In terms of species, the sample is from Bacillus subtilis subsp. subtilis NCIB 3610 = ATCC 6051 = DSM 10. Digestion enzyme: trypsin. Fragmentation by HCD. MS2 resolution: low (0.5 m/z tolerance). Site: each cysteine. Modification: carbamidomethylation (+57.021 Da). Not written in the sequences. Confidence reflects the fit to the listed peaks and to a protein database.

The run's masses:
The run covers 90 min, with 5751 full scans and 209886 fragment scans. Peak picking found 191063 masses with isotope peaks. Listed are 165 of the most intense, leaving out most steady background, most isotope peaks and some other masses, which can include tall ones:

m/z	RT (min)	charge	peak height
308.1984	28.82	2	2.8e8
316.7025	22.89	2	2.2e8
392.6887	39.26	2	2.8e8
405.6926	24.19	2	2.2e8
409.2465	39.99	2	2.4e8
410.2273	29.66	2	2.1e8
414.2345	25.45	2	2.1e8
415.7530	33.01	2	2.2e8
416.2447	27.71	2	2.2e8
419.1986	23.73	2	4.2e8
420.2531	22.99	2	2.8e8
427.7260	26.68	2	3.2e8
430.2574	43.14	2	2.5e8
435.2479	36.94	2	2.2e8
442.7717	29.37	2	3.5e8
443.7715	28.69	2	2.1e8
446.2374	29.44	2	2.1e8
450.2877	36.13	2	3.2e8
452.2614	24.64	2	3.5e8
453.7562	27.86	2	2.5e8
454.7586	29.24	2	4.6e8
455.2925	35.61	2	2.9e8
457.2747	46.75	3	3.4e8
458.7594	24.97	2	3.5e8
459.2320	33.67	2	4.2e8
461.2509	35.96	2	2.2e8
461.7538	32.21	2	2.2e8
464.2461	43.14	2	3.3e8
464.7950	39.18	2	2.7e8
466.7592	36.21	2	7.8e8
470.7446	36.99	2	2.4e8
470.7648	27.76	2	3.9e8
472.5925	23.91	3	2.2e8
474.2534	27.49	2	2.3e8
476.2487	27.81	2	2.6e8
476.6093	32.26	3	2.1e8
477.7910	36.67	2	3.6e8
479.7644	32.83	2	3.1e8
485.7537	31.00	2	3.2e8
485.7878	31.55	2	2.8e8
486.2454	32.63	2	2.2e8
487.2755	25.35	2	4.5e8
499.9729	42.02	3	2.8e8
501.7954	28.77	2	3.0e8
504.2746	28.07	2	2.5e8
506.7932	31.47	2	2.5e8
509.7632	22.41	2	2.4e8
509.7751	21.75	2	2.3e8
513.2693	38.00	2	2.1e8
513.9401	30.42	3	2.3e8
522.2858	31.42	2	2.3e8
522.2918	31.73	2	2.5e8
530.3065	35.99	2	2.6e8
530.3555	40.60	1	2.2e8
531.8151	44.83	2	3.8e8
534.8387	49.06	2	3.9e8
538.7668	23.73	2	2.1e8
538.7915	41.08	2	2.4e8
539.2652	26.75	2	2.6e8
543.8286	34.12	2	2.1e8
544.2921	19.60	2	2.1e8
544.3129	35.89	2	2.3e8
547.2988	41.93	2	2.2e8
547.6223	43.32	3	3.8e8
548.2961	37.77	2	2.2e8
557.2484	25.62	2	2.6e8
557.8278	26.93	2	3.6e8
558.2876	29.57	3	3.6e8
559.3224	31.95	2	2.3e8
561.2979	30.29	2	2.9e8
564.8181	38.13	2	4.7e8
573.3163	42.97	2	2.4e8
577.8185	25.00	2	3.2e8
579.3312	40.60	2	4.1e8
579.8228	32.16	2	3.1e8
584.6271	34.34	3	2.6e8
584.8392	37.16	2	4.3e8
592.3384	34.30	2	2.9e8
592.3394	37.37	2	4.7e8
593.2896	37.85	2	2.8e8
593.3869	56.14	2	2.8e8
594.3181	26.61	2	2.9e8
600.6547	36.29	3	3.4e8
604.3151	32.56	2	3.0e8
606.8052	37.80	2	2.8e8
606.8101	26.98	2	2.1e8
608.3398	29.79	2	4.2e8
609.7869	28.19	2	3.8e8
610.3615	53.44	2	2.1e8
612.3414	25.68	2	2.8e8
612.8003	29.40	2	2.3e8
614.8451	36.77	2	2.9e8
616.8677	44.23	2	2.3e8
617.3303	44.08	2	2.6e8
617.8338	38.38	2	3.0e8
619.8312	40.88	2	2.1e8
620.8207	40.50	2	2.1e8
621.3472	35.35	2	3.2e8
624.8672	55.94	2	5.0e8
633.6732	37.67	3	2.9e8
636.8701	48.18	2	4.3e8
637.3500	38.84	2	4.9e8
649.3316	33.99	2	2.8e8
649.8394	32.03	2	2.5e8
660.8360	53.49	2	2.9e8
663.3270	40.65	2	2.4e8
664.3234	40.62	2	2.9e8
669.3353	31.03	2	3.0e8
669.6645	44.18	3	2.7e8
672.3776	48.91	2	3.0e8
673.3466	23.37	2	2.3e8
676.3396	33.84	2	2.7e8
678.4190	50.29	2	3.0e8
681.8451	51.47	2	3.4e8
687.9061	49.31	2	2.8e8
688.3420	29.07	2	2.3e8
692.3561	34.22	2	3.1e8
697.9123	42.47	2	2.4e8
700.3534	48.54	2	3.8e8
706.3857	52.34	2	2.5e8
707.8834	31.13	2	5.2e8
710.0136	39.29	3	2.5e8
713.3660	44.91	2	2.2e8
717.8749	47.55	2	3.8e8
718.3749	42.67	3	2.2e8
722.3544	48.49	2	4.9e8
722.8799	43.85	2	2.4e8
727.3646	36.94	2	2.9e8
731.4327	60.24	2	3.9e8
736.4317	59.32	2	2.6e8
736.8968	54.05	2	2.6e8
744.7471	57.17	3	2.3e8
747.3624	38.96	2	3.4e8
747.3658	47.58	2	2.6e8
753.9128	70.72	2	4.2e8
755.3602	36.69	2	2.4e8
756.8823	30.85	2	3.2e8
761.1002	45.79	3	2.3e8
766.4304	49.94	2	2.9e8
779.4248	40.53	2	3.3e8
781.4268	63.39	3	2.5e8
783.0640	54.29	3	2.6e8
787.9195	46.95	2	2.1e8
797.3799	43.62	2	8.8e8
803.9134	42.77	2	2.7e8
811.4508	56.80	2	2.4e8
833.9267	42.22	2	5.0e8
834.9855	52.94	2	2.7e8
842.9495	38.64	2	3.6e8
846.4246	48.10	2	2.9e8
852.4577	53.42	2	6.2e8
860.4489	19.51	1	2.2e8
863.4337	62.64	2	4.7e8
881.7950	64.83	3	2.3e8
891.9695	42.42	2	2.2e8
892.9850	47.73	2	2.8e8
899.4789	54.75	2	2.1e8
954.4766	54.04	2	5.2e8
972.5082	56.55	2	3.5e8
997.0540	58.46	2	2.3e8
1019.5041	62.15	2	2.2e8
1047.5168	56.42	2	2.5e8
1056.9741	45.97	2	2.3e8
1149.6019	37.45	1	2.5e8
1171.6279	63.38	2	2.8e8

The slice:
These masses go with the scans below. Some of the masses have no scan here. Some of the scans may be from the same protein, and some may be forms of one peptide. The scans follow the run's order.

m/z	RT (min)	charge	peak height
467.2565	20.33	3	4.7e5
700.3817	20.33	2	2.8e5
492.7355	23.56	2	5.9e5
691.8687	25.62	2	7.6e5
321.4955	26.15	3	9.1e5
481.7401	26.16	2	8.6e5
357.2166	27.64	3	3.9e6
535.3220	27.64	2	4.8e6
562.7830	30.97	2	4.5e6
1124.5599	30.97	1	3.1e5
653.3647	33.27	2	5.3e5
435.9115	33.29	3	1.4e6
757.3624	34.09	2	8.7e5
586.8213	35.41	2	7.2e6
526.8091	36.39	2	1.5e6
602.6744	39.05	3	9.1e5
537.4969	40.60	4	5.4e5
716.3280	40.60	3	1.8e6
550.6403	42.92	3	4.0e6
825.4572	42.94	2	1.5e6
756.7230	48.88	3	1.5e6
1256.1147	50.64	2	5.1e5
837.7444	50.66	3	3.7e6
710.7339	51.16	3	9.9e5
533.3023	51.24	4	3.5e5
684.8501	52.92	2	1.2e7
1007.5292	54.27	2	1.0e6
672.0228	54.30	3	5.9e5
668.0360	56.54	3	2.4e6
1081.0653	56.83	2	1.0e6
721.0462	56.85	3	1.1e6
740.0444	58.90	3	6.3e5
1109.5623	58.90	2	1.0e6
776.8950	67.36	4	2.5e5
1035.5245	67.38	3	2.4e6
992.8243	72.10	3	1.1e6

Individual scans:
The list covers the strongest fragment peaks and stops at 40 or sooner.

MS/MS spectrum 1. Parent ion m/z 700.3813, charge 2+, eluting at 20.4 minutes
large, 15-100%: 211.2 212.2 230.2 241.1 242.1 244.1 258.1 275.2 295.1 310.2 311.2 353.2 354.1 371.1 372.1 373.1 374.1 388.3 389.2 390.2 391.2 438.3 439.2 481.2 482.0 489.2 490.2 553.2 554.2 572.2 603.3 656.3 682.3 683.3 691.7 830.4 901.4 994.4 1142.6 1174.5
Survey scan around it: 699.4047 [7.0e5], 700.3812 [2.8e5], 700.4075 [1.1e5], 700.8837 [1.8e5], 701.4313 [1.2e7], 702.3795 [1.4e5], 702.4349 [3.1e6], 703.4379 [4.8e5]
Candidates, best first:
#1 QELQAQNAELKK	99%
Fragment annotation: 230.2 (a2); 241.1 (b2-17); 258.1 (b2); 275.2 (y2); 353.2 (b3-18); 354.1 (b3-17); 371.1 (b3); 388.3 (y3); 481.2 (b4-18); 553.2 (b5-17); 572.2 (y10(2+)); 691.7 (p-18(2+)); 830.4 (y7); 901.4 (y8); 994.4 (b9-18); 1142.6 (y10)

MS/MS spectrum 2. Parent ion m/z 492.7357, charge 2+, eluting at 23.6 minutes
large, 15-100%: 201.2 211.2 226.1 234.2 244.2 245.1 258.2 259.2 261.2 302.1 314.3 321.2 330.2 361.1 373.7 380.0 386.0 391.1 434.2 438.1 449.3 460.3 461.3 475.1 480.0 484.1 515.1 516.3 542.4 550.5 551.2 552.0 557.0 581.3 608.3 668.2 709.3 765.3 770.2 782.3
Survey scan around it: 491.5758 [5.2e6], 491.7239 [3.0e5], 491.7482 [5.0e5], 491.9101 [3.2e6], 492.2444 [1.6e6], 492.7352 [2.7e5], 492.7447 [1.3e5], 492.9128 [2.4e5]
Candidates, best first:
#1 DSNSFISSK	99%
Fragment annotation: 234.2 (y2); 321.2 (y3); 434.2 (y4); 484.1 (p-18(2+)); 551.2 (b5); 581.3 (y5); 668.2 (y6); 765.3 (y7-17); 782.3 (y7)

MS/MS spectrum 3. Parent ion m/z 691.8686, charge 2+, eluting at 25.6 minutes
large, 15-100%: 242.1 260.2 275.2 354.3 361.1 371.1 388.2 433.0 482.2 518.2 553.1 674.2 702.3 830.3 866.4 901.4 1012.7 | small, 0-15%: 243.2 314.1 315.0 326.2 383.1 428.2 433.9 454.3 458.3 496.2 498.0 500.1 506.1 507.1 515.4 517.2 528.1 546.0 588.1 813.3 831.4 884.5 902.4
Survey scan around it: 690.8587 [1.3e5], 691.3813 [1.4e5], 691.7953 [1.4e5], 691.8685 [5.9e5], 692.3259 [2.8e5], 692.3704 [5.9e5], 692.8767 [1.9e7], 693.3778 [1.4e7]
Compared with scan 1, this peptide measures about 17.03 Da lighter. The peaks in common include that scan's y2, y3, y7 and y8.
Candidates, best first:
#1 [Gln->pyro-Glu]-QELQAQNAELKK	99%
Fragment annotation: 275.2 (y2); 371.1 (y3-17); 388.2 (y3); 482.2 (b4); 500.1 (y4-17); 515.4 (y9(2+)); 517.2 (y4); 553.1 (b5); 588.1 (y5); 702.3 (y6); 813.3 (y7-17); 830.3 (y7); 831.4 (y7 13C); 866.4 (b8); 884.5 (y8-17); 901.4 (y8); 902.4 (y8 13C)

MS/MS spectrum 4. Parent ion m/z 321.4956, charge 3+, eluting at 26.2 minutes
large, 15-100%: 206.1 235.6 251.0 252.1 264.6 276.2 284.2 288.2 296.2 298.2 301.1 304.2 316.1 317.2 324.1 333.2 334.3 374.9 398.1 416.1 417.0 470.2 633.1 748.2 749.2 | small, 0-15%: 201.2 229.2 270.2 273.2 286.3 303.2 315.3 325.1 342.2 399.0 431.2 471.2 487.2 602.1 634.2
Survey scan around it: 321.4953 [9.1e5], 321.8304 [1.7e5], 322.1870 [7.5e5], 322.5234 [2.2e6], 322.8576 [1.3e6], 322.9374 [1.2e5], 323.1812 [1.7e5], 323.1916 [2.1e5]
Candidates, best first:
#1 TIDYHWK	99%
Fragment annotation: 235.6 (y3(2+)); 317.2 (y4(2+)); 333.2 (y2); 374.9 (y5(2+)); 431.2 (y6(2+)); 470.2 (y3); 471.2 (y3 13C); 633.1 (y4); 634.2 (y4 13C); 748.2 (y5); 749.2 (y5 13C)

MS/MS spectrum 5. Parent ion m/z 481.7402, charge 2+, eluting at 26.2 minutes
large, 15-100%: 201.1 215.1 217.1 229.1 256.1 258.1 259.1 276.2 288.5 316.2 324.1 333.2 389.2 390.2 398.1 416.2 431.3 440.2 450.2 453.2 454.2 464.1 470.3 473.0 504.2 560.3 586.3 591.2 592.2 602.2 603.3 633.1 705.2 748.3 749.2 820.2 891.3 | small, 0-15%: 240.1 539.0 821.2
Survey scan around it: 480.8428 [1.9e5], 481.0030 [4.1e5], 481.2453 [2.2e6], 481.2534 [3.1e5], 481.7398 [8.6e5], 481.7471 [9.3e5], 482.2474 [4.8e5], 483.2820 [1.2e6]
The same neutral mass as scan 4, at another charge and at about the same time. Shared peaks include that scan's y2, y3, y4, y5 and y6(2+).
Candidates, best first:
#1 TIDYHWK	99%
Fragment annotation: 215.1 (b2); 333.2 (y2); 431.3 (y6(2+)); 453.2 (y3-17); 470.3 (y3); 473.0 (p-18(2+)); 633.1 (y4); 748.3 (y5); 749.2 (y5 13C)

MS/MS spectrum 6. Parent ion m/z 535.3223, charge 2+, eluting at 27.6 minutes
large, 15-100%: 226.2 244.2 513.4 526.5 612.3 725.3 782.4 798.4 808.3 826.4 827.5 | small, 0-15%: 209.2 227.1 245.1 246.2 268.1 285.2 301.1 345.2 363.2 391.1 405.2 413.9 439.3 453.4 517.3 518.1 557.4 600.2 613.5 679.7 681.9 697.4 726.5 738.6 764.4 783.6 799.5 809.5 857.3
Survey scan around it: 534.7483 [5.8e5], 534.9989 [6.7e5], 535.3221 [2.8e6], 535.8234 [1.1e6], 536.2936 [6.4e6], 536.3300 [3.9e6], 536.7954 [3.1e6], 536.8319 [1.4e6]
Candidates, best first:
#1 QRLDVLTPK	99%
Fragment annotation: 226.2 (y2-18); 244.2 (y2); 268.1 (b2-17); 285.2 (b2); 345.2 (y3); 513.4 (b4); 526.5 (p-18(2+)); 557.4 (y5); 612.3 (b5); 697.4 (a6); 725.3 (b6); 726.5 (b6 13C); 826.4 (b7); 827.5 (b7 13C)

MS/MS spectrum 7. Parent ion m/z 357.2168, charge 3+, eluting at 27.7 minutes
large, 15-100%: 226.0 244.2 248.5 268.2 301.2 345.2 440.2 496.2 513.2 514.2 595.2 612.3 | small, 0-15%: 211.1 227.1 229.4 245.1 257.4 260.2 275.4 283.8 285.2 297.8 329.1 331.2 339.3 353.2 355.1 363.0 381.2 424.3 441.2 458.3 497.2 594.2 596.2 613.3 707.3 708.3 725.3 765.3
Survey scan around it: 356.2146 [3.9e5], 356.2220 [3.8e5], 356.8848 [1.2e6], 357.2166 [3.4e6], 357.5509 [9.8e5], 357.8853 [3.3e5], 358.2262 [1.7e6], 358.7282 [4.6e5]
Same neutral mass as scan 6, in a different charge state and at about the same time. Shared peaks include that scan's b2, b4, b5, b6, y2 and y3.
Candidates, best first:
#1 QRLDVLTPK	99%
Fragment annotation: 244.2 (y2); 268.2 (b2-17); 285.2 (b2); 297.8 (b5-18(2+)); 345.2 (y3); 381.2 (b3-17); 458.3 (y4); 513.2 (b4); 514.2 (b4 13C); 594.2 (b5-18); 612.3 (b5); 613.3 (b5 13C); 707.3 (b6-18); 708.3 (b6-17); 725.3 (b6)

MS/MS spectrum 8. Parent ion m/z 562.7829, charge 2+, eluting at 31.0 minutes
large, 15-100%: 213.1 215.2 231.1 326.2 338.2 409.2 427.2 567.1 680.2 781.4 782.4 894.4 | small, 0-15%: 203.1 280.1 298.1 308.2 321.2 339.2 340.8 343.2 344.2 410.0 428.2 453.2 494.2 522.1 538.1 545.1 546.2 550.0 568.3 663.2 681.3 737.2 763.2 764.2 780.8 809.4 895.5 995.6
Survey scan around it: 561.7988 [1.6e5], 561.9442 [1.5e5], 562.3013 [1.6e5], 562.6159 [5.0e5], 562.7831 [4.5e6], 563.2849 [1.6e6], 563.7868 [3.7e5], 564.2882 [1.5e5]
Candidates, best first:
#1 ETITLNDYR	99%
Fragment annotation: 203.1 (a2); 213.1 (b2-18); 231.1 (b2); 321.2 (y2-17); 326.2 (b3-18); 338.2 (y2); 340.8 (y5(2+)); 344.2 (b3); 427.2 (b4-18); 428.2 (b4-18 13C); 453.2 (y3); 550.0 (y4-17); 567.1 (y4); 568.3 (y4 13C); 663.2 (y5-17); 680.2 (y5); 681.3 (y5 13C); 763.2 (y6-18); 764.2 (y6-17); 781.4 (y6); 782.4 (y6 13C); 894.4 (y7); 895.5 (y7 13C); 995.6 (y8)

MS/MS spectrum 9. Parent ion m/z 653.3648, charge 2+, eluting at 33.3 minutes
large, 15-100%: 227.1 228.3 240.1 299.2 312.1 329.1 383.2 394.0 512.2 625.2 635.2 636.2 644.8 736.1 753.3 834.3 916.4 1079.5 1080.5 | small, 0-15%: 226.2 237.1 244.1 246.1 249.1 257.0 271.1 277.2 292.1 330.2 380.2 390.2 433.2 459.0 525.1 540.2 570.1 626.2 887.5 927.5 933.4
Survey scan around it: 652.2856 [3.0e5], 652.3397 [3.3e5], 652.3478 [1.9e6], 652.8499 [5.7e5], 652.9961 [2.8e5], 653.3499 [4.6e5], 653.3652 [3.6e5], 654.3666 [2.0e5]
Candidates, best first:
#1 IIYYQLEHVK	99%
Fragment annotation: 227.1 (b2); 246.1 (y2); 383.2 (y3); 390.2 (b3); 512.2 (y4); 540.2 (y8(2+)); 625.2 (y5); 626.2 (y5 13C); 753.3 (y6); 916.4 (y7); 1079.5 (y8); 1080.5 (y8 13C)

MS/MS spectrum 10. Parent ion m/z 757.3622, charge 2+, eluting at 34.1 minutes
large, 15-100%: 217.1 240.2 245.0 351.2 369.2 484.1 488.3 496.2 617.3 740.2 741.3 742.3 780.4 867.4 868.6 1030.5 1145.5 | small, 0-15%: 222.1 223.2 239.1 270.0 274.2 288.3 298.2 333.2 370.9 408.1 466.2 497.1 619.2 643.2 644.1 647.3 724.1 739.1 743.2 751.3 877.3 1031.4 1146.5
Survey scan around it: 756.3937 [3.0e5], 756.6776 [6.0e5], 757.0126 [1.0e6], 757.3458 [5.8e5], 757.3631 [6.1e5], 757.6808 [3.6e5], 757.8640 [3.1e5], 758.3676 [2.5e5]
Candidates, best first:
#1 [Gln->pyro-Glu]-QKEDYSYETIVR	99%
Fragment annotation: 222.1 (b2-18); 240.2 (b2); 274.2 (y2); 351.2 (b3-18); 369.2 (y3-18 or b3); 466.2 (b4-18); 484.1 (b4); 488.3 (y4); 617.3 (y5); 619.2 (a5); 647.3 (b5); 780.4 (y6); 867.4 (y7); 868.6 (y7 13C); 1030.5 (y8); 1031.4 (y8 13C); 1145.5 (y9); 1146.5 (y9 13C)

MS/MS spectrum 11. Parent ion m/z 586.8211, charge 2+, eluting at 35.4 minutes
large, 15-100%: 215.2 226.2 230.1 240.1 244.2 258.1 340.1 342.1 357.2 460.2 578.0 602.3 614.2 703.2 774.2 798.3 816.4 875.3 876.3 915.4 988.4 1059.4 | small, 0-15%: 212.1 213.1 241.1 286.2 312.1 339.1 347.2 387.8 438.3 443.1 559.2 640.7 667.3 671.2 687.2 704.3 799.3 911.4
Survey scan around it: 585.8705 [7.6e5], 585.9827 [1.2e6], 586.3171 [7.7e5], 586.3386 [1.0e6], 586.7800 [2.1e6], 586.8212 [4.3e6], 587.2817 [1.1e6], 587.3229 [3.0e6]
Candidates, best first:
#1 QEVITGGMIPK	99%
Fragment annotation: 226.2 (y2-18); 230.1 (a2); 240.1 (b2-18); 244.2 (y2); 258.1 (b2); 339.1 (b3-18); 340.1 (b3-17); 357.2 (y3 or b3); 578.0 (p-18(2+)); 602.3 (y6); 667.3 (b7-18); 703.2 (y7); 704.3 (y7 13C); 798.3 (b8-18); 799.3 (b8-18 13C); 816.4 (b8 or y8); 911.4 (b9-18); 915.4 (y9)

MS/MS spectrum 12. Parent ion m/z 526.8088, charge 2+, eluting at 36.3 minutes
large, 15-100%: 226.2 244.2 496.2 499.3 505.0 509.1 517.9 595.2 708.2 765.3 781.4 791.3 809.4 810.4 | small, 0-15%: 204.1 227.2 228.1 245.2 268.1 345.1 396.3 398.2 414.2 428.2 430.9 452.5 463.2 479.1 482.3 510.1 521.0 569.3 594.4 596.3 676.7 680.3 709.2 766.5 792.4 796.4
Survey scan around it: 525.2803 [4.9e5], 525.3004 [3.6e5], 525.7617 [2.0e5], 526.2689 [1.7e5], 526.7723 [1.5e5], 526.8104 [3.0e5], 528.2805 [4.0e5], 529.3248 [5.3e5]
Compared with scan 7, this peptide measures about 17.03 Da lighter. Shared peaks include that scan's y2 and y3. Shifted by that mass: scan 7's b2 to 268.1, b4 to 496.2, b5 to 595.2, b6 to 708.2.
Candidates, best first:
#1 [Gln->pyro-Glu]-QRLDVLTPK	99%
Fragment annotation: 226.2 (y2-18); 244.2 (y2); 268.1 (b2); 345.1 (y3); 479.1 (b4-17); 496.2 (b4); 517.9 (p-18(2+)); 595.2 (b5); 596.3 (b5 13C); 680.3 (a6); 708.2 (b6); 709.2 (b6 13C); 781.4 (a7); 791.3 (b7-18); 809.4 (b7); 810.4 (b7 13C)

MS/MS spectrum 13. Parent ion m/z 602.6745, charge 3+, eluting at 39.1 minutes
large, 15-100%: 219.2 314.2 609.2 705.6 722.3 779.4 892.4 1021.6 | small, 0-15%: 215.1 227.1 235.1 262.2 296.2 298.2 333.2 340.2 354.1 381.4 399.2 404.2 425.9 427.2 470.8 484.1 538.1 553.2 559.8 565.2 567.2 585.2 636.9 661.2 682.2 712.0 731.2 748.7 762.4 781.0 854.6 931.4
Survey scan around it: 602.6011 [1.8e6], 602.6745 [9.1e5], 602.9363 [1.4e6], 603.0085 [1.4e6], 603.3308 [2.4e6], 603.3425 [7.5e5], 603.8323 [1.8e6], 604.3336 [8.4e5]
Candidates, best first:
#1 LAIVHGGGPEITNMLKR	90%
Fragment annotation: 296.2 (b6(2+)); 298.2 (b3); 399.2 (y3-17); 470.8 (y13(3+)); 636.9 (y12(2+)); 661.2 (y5); 705.6 (y13(2+)); 762.4 (y6); 931.4 (b10)

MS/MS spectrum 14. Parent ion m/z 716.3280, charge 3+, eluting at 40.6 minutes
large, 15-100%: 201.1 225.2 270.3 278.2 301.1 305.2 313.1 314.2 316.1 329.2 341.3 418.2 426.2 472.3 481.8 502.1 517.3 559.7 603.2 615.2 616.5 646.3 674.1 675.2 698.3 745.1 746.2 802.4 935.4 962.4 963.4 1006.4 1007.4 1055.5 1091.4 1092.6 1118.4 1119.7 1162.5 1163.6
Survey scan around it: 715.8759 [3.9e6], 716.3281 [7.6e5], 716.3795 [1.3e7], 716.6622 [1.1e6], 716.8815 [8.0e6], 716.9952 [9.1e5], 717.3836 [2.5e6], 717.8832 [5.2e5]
Candidates, best first:
#1 YHSNNEISYYNFLHSMK	90%
Fragment annotation: 278.2 (y2); 301.1 (b2); 502.1 (b4 or y4); 615.2 (y5); 745.1 (b6); 746.2 (b6 13C); 935.4 (b15(2+))

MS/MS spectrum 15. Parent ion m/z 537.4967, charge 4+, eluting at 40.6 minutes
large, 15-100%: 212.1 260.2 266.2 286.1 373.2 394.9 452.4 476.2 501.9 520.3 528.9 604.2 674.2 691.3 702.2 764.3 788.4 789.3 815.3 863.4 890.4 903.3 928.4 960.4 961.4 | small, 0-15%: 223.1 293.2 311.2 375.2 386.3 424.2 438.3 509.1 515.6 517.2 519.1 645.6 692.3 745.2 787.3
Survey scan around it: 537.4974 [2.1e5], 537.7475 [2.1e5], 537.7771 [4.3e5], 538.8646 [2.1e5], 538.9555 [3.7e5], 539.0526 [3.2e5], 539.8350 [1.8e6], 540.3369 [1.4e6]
Candidates, best first:
#1 YHSNNEISYYNFLHSMK	90%
Fragment annotation: 260.2 (y2-18); 373.2 (b6(2+)); 520.3 (y8(2+)); 645.6 (y10(2+)); 702.2 (y11(2+)); 745.2 (b6)

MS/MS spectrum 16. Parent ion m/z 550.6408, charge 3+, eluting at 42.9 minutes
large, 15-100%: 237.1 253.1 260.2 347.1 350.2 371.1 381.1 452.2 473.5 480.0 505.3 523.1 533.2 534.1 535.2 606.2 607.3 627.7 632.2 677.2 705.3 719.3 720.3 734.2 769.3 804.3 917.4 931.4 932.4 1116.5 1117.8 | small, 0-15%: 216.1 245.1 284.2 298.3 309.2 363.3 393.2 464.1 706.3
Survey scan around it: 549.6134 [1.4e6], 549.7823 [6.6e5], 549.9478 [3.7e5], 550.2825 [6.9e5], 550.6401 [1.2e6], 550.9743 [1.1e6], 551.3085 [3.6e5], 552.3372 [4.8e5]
Compared with scan 13, the neutral mass is about 156.10 Da lighter. The peaks in common include that scan's b3 and b10. Shifted by that mass, divided by the ion's charge: that scan's y5 to 505.3 (y4 here), y6 to 606.2 (y5 here), y13(2+) to 627.7 (y12(2+) here).
Candidates, best first:
#1 LAIVHGGGPEITNMLK	99%
Fragment annotation: 253.1 (y4(2+)); 260.2 (y2); 298.3 (b3); 473.5 (y8(2+)); 505.3 (y4); 523.1 (b11(2+)); 606.2 (y5); 607.3 (y5 13C); 627.7 (y12(2+)); 677.2 (y13(2+)); 705.3 (b8); 706.3 (b8 13C); 719.3 (y6); 720.3 (y6 13C); 769.3 (y15(2+)); 931.4 (b10); 1116.5 (y11)

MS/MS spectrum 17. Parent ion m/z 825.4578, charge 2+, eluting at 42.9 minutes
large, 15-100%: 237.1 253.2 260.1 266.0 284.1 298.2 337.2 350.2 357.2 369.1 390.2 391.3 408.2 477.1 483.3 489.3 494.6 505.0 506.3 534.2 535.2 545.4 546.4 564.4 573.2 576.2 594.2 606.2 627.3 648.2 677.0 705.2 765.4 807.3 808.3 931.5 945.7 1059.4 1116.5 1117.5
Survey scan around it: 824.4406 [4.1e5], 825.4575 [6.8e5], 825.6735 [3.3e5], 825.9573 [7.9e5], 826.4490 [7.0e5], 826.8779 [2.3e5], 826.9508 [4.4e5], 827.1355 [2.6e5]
Same neutral mass as scan 16, at another charge and at about the same time. Recurring here: scan 16's b3, b8, b10, y2, y5, y11, y12(2+) and y13(2+).
Candidates, best first:
#1 LAIVHGGGPEITNMLK	99%
Fragment annotation: 260.1 (y2); 298.2 (b3); 369.1 (a4); 534.2 (b5); 535.2 (b5 13C); 573.2 (b6-18 or b12(2+)); 606.2 (y5); 627.3 (y12(2+)); 648.2 (b7); 677.0 (y13(2+)); 705.2 (b8); 931.5 (b10); 1059.4 (y10); 1116.5 (y11); 1117.5 (y11 13C)

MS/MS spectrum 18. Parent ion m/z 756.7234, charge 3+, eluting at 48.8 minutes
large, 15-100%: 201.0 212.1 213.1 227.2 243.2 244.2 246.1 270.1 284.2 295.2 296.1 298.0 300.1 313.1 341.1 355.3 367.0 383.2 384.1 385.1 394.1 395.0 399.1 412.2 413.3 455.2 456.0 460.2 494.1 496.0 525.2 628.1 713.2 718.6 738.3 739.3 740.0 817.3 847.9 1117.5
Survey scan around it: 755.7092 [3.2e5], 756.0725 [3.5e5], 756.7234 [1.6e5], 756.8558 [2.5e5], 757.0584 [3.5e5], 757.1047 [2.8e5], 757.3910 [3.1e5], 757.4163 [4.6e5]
Candidates, best first:
#1 GGPEAIEGILVDNADGHYTIVK	90%
Fragment annotation: 212.1 (b3); 246.1 (y2); 313.1 (a4); 341.1 (b4); 394.1 (b5-18); 412.2 (b5); 460.2 (y4); 525.2 (b6); 817.3 (y7); 1117.5 (y10)

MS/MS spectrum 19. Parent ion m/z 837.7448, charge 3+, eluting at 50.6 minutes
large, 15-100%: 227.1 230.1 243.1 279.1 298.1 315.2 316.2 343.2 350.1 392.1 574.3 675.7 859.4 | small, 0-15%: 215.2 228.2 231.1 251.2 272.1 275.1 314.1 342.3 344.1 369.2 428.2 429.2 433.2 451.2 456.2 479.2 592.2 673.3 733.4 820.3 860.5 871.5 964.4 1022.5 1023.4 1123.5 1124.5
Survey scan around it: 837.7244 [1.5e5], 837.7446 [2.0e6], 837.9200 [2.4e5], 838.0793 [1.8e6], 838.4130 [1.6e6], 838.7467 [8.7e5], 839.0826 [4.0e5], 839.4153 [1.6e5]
Candidates, best first:
#1 DGGLLEADYLDPETYGEVGEIKK	99%
Fragment annotation: 230.1 (b3); 275.1 (y2); 315.2 (a4); 343.2 (b4); 428.2 (a5); 456.2 (b5); 574.3 (y5); 673.3 (y6); 675.7 (y12(2+)); 859.4 (y8); 860.5 (y8 13C); 964.4 (y17(2+)); 1022.5 (y9); 1123.5 (y10)

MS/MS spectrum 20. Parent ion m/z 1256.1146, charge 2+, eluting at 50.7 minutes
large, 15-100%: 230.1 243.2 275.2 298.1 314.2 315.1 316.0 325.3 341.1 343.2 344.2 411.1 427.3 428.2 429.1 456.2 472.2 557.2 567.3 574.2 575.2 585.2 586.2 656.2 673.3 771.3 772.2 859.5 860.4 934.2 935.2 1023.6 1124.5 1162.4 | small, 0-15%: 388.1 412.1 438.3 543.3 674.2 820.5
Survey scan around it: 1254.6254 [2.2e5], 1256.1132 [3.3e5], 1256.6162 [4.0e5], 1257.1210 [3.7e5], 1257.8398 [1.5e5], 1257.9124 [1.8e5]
The same neutral mass as scan 19, at another charge and at about the same time. The peaks in common include that scan's b3, b4, b5, y2, y5, y6 and y8.
Candidates, best first:
#1 DGGLLEADYLDPETYGEVGEIKK	99%
Fragment annotation: 230.1 (b3); 275.2 (y2); 315.1 (a4); 343.2 (b4); 388.1 (y3); 438.3 (b5-18); 456.2 (b5); 557.2 (a6 or y5-17); 567.3 (b6-18); 574.2 (y5); 575.2 (y5 13C); 585.2 (b6); 586.2 (b6 13C); 656.2 (b7); 673.3 (y6); 674.2 (y6 13C); 771.3 (b8); 772.2 (b8 13C); 859.5 (y8); 860.4 (y8 13C); 934.2 (b9); 1162.4 (b11)

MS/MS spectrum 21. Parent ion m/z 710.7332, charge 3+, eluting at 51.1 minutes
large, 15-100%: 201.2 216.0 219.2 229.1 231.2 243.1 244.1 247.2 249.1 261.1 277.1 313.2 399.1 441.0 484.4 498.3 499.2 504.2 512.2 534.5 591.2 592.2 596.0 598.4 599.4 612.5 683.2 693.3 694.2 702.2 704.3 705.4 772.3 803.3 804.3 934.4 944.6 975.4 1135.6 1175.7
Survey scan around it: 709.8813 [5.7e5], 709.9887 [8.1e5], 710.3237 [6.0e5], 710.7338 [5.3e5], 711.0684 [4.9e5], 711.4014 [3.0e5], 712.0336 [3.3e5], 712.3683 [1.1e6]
Candidates, best first:
#1 KTTKPVLEVAEMVLSGSVNK	90%
Fragment annotation: 243.1 (y2-18); 261.1 (y2); 313.2 (b3-18); 499.2 (b9(2+)); 504.2 (y5); 534.5 (b10(2+)); 591.2 (y6); 592.2 (y6 13C); 704.3 (y7); 803.3 (y8); 804.3 (y8 13C); 934.4 (y9)

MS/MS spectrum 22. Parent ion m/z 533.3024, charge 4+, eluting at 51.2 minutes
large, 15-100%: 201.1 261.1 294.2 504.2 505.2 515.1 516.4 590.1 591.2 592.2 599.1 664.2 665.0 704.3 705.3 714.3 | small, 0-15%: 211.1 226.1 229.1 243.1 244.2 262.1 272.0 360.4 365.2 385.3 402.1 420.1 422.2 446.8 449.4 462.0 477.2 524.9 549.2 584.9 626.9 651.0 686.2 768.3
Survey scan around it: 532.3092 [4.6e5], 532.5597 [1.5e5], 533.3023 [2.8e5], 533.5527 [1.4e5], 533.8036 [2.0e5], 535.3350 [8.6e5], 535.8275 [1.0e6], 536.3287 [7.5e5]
The same neutral mass as scan 21, at another charge and at about the same time. Recurring here: that scan's y2, y5, y6 and y7.
Candidates, best first:
#1 KTTKPVLEVAEMVLSGSVNK	99%
Fragment annotation: 243.1 (y2-18); 261.1 (y2); 449.4 (b8(2+)); 504.2 (y5); 591.2 (y6); 592.2 (y6 13C); 599.1 (b11(2+)); 664.2 (b12(2+)); 704.3 (y7); 705.3 (y7 13C); 768.3 (b7)

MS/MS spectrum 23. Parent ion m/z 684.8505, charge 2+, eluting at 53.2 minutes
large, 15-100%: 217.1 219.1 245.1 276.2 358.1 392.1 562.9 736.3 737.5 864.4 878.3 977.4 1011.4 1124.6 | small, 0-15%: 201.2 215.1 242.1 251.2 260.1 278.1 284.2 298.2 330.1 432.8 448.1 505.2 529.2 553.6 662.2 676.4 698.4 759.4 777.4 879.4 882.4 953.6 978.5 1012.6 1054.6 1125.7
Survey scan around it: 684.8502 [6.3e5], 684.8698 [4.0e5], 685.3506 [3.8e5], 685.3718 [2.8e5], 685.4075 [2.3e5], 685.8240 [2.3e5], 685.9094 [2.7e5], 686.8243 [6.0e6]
Candidates, best first:
#1 LMFVTDVDGIMK	99%
Fragment annotation: 217.1 (a2); 245.1 (b2); 260.1 (y2-18); 278.1 (y2); 392.1 (b3); 448.1 (y4); 562.9 (y10(2+)); 662.2 (y6); 777.4 (y7); 878.3 (y8); 879.4 (y8 13C); 977.4 (y9); 1124.6 (y10); 1125.7 (y10 13C)

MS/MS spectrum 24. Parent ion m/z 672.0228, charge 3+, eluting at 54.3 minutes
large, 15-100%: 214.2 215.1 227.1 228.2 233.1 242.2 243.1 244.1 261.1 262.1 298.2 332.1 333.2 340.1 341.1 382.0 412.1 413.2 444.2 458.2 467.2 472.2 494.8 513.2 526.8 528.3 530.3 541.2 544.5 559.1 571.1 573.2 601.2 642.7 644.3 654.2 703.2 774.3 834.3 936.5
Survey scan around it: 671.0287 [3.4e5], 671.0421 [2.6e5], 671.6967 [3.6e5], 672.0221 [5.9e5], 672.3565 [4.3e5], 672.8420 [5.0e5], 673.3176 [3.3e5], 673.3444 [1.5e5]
Candidates, best first:
#1 TLNVNADLAASAVAGALEADK	90%
Fragment annotation: 333.2 (y3); 444.2 (y4-18); 526.8 (b11-18(2+)); 644.3 (y14(2+)); 703.2 (y7); 774.3 (y8)

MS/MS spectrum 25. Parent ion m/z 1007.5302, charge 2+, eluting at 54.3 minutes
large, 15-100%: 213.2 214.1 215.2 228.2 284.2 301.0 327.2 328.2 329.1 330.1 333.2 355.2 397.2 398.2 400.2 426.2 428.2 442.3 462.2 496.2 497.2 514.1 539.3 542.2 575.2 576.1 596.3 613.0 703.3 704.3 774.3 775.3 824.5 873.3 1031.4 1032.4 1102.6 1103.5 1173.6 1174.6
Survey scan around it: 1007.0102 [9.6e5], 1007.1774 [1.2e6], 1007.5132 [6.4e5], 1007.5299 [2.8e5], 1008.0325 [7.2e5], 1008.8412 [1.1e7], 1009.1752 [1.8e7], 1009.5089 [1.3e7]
Same neutral mass as scan 24, in a different charge state and at about the same time. The peaks in common include that scan's y3, y7 and y8.
Candidates, best first:
#1 TLNVNADLAASAVAGALEADK	99%
Fragment annotation: 215.2 (b2); 301.0 (a3); 329.1 (b3); 333.2 (y3); 400.2 (a4); 428.2 (b4); 462.2 (y4); 514.1 (a5); 542.2 (b5); 575.2 (y5); 596.3 (b6-17); 613.0 (b6); 703.3 (y7); 774.3 (y8); 775.3 (y8 13C); 824.5 (b8-17); 873.3 (y9); 1031.4 (y11); 1102.6 (y12); 1173.6 (y13)

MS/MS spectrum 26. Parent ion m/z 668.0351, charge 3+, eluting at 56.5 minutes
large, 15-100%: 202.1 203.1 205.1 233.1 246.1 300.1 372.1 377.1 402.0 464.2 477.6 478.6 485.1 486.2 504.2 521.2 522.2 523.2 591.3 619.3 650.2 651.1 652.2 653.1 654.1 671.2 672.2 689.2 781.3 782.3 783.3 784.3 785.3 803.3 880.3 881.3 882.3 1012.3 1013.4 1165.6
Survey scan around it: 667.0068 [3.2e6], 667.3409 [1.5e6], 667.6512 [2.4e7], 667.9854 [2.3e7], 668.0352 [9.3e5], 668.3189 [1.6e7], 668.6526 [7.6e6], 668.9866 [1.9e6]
Compared with scan 21, the neutral mass is about 128.09 Da lighter. The peaks in common include that scan's y5, y6 and y8.
Candidates, best first:
#1 TTKPVLEVAEMVLSGSVNK	90%
Fragment annotation: 486.2 (y5-18); 504.2 (y5); 591.3 (y6); 650.2 (b12(2+)); 803.3 (y8)

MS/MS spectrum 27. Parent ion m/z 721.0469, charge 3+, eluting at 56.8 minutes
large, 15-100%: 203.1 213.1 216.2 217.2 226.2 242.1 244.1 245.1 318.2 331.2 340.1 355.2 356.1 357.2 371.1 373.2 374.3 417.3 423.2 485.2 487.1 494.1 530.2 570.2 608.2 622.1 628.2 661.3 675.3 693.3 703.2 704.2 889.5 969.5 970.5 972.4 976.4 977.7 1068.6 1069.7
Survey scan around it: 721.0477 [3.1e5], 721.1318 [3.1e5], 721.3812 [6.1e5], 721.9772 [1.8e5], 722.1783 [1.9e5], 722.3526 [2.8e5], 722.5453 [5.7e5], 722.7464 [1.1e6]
Candidates, best first:
#1 VNSALSALSDQVSEVMIVNGK	90%
Fragment annotation: 318.2 (y3); 331.2 (y6(2+)); 417.3 (y4); 485.2 (b5); 530.2 (y5); 661.3 (y6); 703.2 (y13(2+)); 889.5 (y8); 976.4 (y9)

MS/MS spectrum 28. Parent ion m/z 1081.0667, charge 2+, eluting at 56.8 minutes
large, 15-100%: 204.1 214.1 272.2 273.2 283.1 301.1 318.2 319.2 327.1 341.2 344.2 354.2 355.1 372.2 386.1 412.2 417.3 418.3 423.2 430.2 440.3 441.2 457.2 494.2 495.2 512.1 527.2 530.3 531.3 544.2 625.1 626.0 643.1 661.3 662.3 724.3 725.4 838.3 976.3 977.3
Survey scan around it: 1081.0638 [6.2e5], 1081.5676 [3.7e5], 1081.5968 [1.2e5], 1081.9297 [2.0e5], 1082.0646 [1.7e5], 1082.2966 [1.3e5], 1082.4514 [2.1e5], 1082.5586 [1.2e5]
The same neutral mass as scan 27, in a different charge state and at about the same time. The peaks in common include that scan's y3, y4, y5, y6 and y9.
Candidates, best first:
#1 VNSALSALSDQVSEVMIVNGK	99%
Fragment annotation: 204.1 (y2); 214.1 (b2); 273.2 (a3); 283.1 (b3-18); 301.1 (b3); 318.2 (y3); 344.2 (a4); 354.2 (b4-18); 372.2 (b4); 417.3 (y4); 418.3 (y4 13C); 457.2 (a5); 530.3 (y5); 531.3 (y5 13C); 661.3 (y6); 976.3 (y9); 977.3 (y9 13C)

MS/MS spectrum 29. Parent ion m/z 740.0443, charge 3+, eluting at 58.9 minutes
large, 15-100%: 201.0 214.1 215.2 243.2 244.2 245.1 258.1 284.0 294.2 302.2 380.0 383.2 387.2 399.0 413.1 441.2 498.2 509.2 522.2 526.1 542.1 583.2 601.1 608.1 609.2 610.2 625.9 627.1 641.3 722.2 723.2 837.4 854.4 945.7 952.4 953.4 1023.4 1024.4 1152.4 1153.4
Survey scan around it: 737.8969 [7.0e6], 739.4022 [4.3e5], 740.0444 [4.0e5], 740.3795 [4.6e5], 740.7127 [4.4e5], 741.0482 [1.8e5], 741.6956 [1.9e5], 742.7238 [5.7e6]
Candidates, best first:
#1 IEEQTPVGVLEADDLSEVFK	99%
Fragment annotation: 215.2 (a2); 243.2 (b2); 294.2 (y2); 522.2 (y4); 583.2 (b5-18); 601.1 (b5); 609.2 (y5); 610.2 (y5 13C); 722.2 (y6); 723.2 (y6 13C); 837.4 (y7); 854.4 (b8); 952.4 (y8); 953.4 (b9); 1023.4 (y9); 1024.4 (y9 13C); 1152.4 (y10); 1153.4 (y10 13C)

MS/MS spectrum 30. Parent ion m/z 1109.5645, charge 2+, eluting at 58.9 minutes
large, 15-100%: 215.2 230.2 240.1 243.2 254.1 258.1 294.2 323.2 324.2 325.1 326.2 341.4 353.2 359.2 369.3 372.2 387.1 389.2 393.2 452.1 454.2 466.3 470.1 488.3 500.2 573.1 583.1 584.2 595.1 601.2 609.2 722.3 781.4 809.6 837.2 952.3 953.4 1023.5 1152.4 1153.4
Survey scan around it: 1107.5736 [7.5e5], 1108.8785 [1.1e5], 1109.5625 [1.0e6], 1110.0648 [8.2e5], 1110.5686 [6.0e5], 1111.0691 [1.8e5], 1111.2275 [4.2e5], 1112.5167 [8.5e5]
Same neutral mass as scan 29, in a different charge state and at about the same time. The peaks in common include scan 29's b9, y2, y5, y6, y7, y8, y9 and y10.
Candidates, best first:
#1 IEEQTPVGVLEADDLSEVFK	99%
Fragment annotation: 215.2 (a2); 243.2 (b2); 294.2 (y2); 372.2 (b3); 393.2 (y3); 500.2 (b4); 573.1 (a5); 583.1 (b5-18); 601.2 (b5); 609.2 (y5); 722.3 (y6); 809.6 (y15(2+)); 837.2 (y7); 952.3 (y8); 953.4 (b9); 1023.5 (y9); 1152.4 (y10); 1153.4 (y10 13C)

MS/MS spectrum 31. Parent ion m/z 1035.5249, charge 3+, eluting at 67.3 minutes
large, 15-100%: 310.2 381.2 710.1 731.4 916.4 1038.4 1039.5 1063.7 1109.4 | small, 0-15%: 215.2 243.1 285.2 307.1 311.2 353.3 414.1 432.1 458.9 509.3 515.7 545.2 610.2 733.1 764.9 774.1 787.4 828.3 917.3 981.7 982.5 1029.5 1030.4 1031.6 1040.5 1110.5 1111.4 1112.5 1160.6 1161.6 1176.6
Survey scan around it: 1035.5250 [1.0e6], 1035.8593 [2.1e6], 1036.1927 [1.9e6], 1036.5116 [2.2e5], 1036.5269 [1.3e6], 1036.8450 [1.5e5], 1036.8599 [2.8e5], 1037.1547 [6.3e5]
Candidates, best first:
#1 KVDASMVNALMENGIIPVIAPLSMTSDCK	90%
Fragment annotation: 307.1 (y2); 458.9 (b9(2+)); 509.3 (y4); 515.7 (b10(2+)); 610.2 (y5); 710.1 (y13(2+)); 787.4 (b15(2+)); 828.3 (y7); 916.4 (b9); 917.3 (b9 13C); 1029.5 (b10); 1038.4 (y9); 1109.4 (y10); 1110.5 (y10 13C); 1160.6 (b11)

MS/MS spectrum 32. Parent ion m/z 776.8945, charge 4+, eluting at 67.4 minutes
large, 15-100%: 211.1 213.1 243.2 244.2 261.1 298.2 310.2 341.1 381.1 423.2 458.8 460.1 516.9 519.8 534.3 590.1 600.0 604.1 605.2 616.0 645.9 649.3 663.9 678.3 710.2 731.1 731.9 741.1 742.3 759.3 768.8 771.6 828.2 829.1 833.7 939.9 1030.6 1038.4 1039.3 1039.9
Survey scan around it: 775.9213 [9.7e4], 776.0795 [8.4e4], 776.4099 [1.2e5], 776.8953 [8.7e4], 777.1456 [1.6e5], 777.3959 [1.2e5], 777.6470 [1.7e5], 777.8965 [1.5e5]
The same neutral mass as scan 31, in a different charge state and at about the same time. The peaks in common include scan 31's b9(2+), y7 and y9.
Candidates, best first:
#1 KVDASMVNALMENGIIPVIAPLSMTSDCK	90%
Fragment annotation: 423.2 (b8(2+)); 458.8 (b9(2+)); 731.1 (b14(2+)); 741.1 (y6); 828.2 (y7); 1038.4 (y9); 1039.3 (y9 13C)

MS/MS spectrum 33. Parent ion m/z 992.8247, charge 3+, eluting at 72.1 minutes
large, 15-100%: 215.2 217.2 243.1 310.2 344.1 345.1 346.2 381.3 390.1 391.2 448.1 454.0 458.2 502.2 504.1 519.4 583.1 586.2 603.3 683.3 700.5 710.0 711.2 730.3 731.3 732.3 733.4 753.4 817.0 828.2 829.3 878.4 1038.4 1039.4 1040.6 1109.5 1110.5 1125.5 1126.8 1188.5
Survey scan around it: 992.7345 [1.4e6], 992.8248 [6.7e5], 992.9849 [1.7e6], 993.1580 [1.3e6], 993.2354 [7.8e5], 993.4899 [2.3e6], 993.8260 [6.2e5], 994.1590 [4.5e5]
Relative to scan 31, the neutral mass is about 128.10 Da lighter. Shared peaks include that scan's y7, y9, y10 and y13(2+).
Candidates, best first:
#1 VDASMVNALMENGIIPVIAPLSMTSDCK	90%
Fragment annotation: 215.2 (b2); 504.1 (b5); 603.3 (b6); 710.0 (y13(2+)); 828.2 (y7); 878.4 (b17(2+)); 1038.4 (y9); 1039.4 (y9 13C); 1109.5 (y10); 1110.5 (y10 13C)

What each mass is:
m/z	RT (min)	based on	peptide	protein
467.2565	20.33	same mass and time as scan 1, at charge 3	QELQAQNAELKK	yhcI
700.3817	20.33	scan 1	QELQAQNAELKK	yhcI
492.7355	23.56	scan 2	DSNSFISSK	cotB
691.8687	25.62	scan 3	[Gln->pyro-Glu]-QELQAQNAELKK	yhcI
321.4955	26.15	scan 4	TIDYHWK	cotB
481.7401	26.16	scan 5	TIDYHWK	cotB
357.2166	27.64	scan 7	QRLDVLTPK	argB
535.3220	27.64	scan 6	QRLDVLTPK	argB
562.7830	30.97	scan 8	ETITLNDYR	yhcI
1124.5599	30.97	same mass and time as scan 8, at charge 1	ETITLNDYR	yhcI
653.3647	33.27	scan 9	IIYYQLEHVK	cotB
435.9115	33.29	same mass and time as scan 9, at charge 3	IIYYQLEHVK	cotB
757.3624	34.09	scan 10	[Gln->pyro-Glu]-QKEDYSYETIVR	cotB
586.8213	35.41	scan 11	QEVITGGMIPK	argB
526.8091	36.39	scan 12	[Gln->pyro-Glu]-QRLDVLTPK	argB
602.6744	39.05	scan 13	LAIVHGGGPEITNMLKR	argB
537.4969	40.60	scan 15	YHSNNEISYYNFLHSMK	cotB
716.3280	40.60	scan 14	YHSNNEISYYNFLHSMK	cotB
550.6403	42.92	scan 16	LAIVHGGGPEITNMLK	argB
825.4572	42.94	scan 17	LAIVHGGGPEITNMLK	argB
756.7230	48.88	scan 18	GGPEAIEGILVDNADGHYTIVK	cotB
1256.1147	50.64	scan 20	DGGLLEADYLDPETYGEVGEIKK	argB
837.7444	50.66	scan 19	DGGLLEADYLDPETYGEVGEIKK	argB
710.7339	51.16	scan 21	KTTKPVLEVAEMVLSGSVNK	argB
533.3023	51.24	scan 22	KTTKPVLEVAEMVLSGSVNK	argB
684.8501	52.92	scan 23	LMFVTDVDGIMK	argB
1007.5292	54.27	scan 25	TLNVNADLAASAVAGALEADK	argB
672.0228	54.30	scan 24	TLNVNADLAASAVAGALEADK	argB
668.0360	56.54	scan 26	TTKPVLEVAEMVLSGSVNK	argB
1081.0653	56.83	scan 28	VNSALSALSDQVSEVMIVNGK	argB
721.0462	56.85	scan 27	VNSALSALSDQVSEVMIVNGK	argB
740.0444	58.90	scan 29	IEEQTPVGVLEADDLSEVFK	cotB
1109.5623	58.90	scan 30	IEEQTPVGVLEADDLSEVFK	cotB
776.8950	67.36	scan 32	KVDASMVNALMENGIIPVIAPLSMTSDCK	argB
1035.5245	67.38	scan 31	KVDASMVNALMENGIIPVIAPLSMTSDCK	argB
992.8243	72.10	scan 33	VDASMVNALMENGIIPVIAPLSMTSDCK	argB

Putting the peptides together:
- Scans 1, 3 and 8: 2 peptides of Uncharacterized protein YhcI (yhcI, P54593). These scans cover residues 50-61 and 75-83 of its 313 residues.
- Scans 2, 4, 5, 9, 10, 14, 15, 18, 29 and 30: 7 peptides of Spore coat protein B (cotB, P07789). These scans cover residues 8-24, 58-67, 154-173, 185-206, 247-255 and 359-377 of its 380 residues.
- Scans 6, 7, 11, 12, 13, 16, 17, 19, 20, 21, 22, 23, 24, 25, 26, 27, 28, 31, 32 and 33: 12 peptides of Acetylglutamate kinase (argB, P68729). These scans cover residues 35-51, 64-83, 103-186, 189-197 and 205-236 of its 258 residues.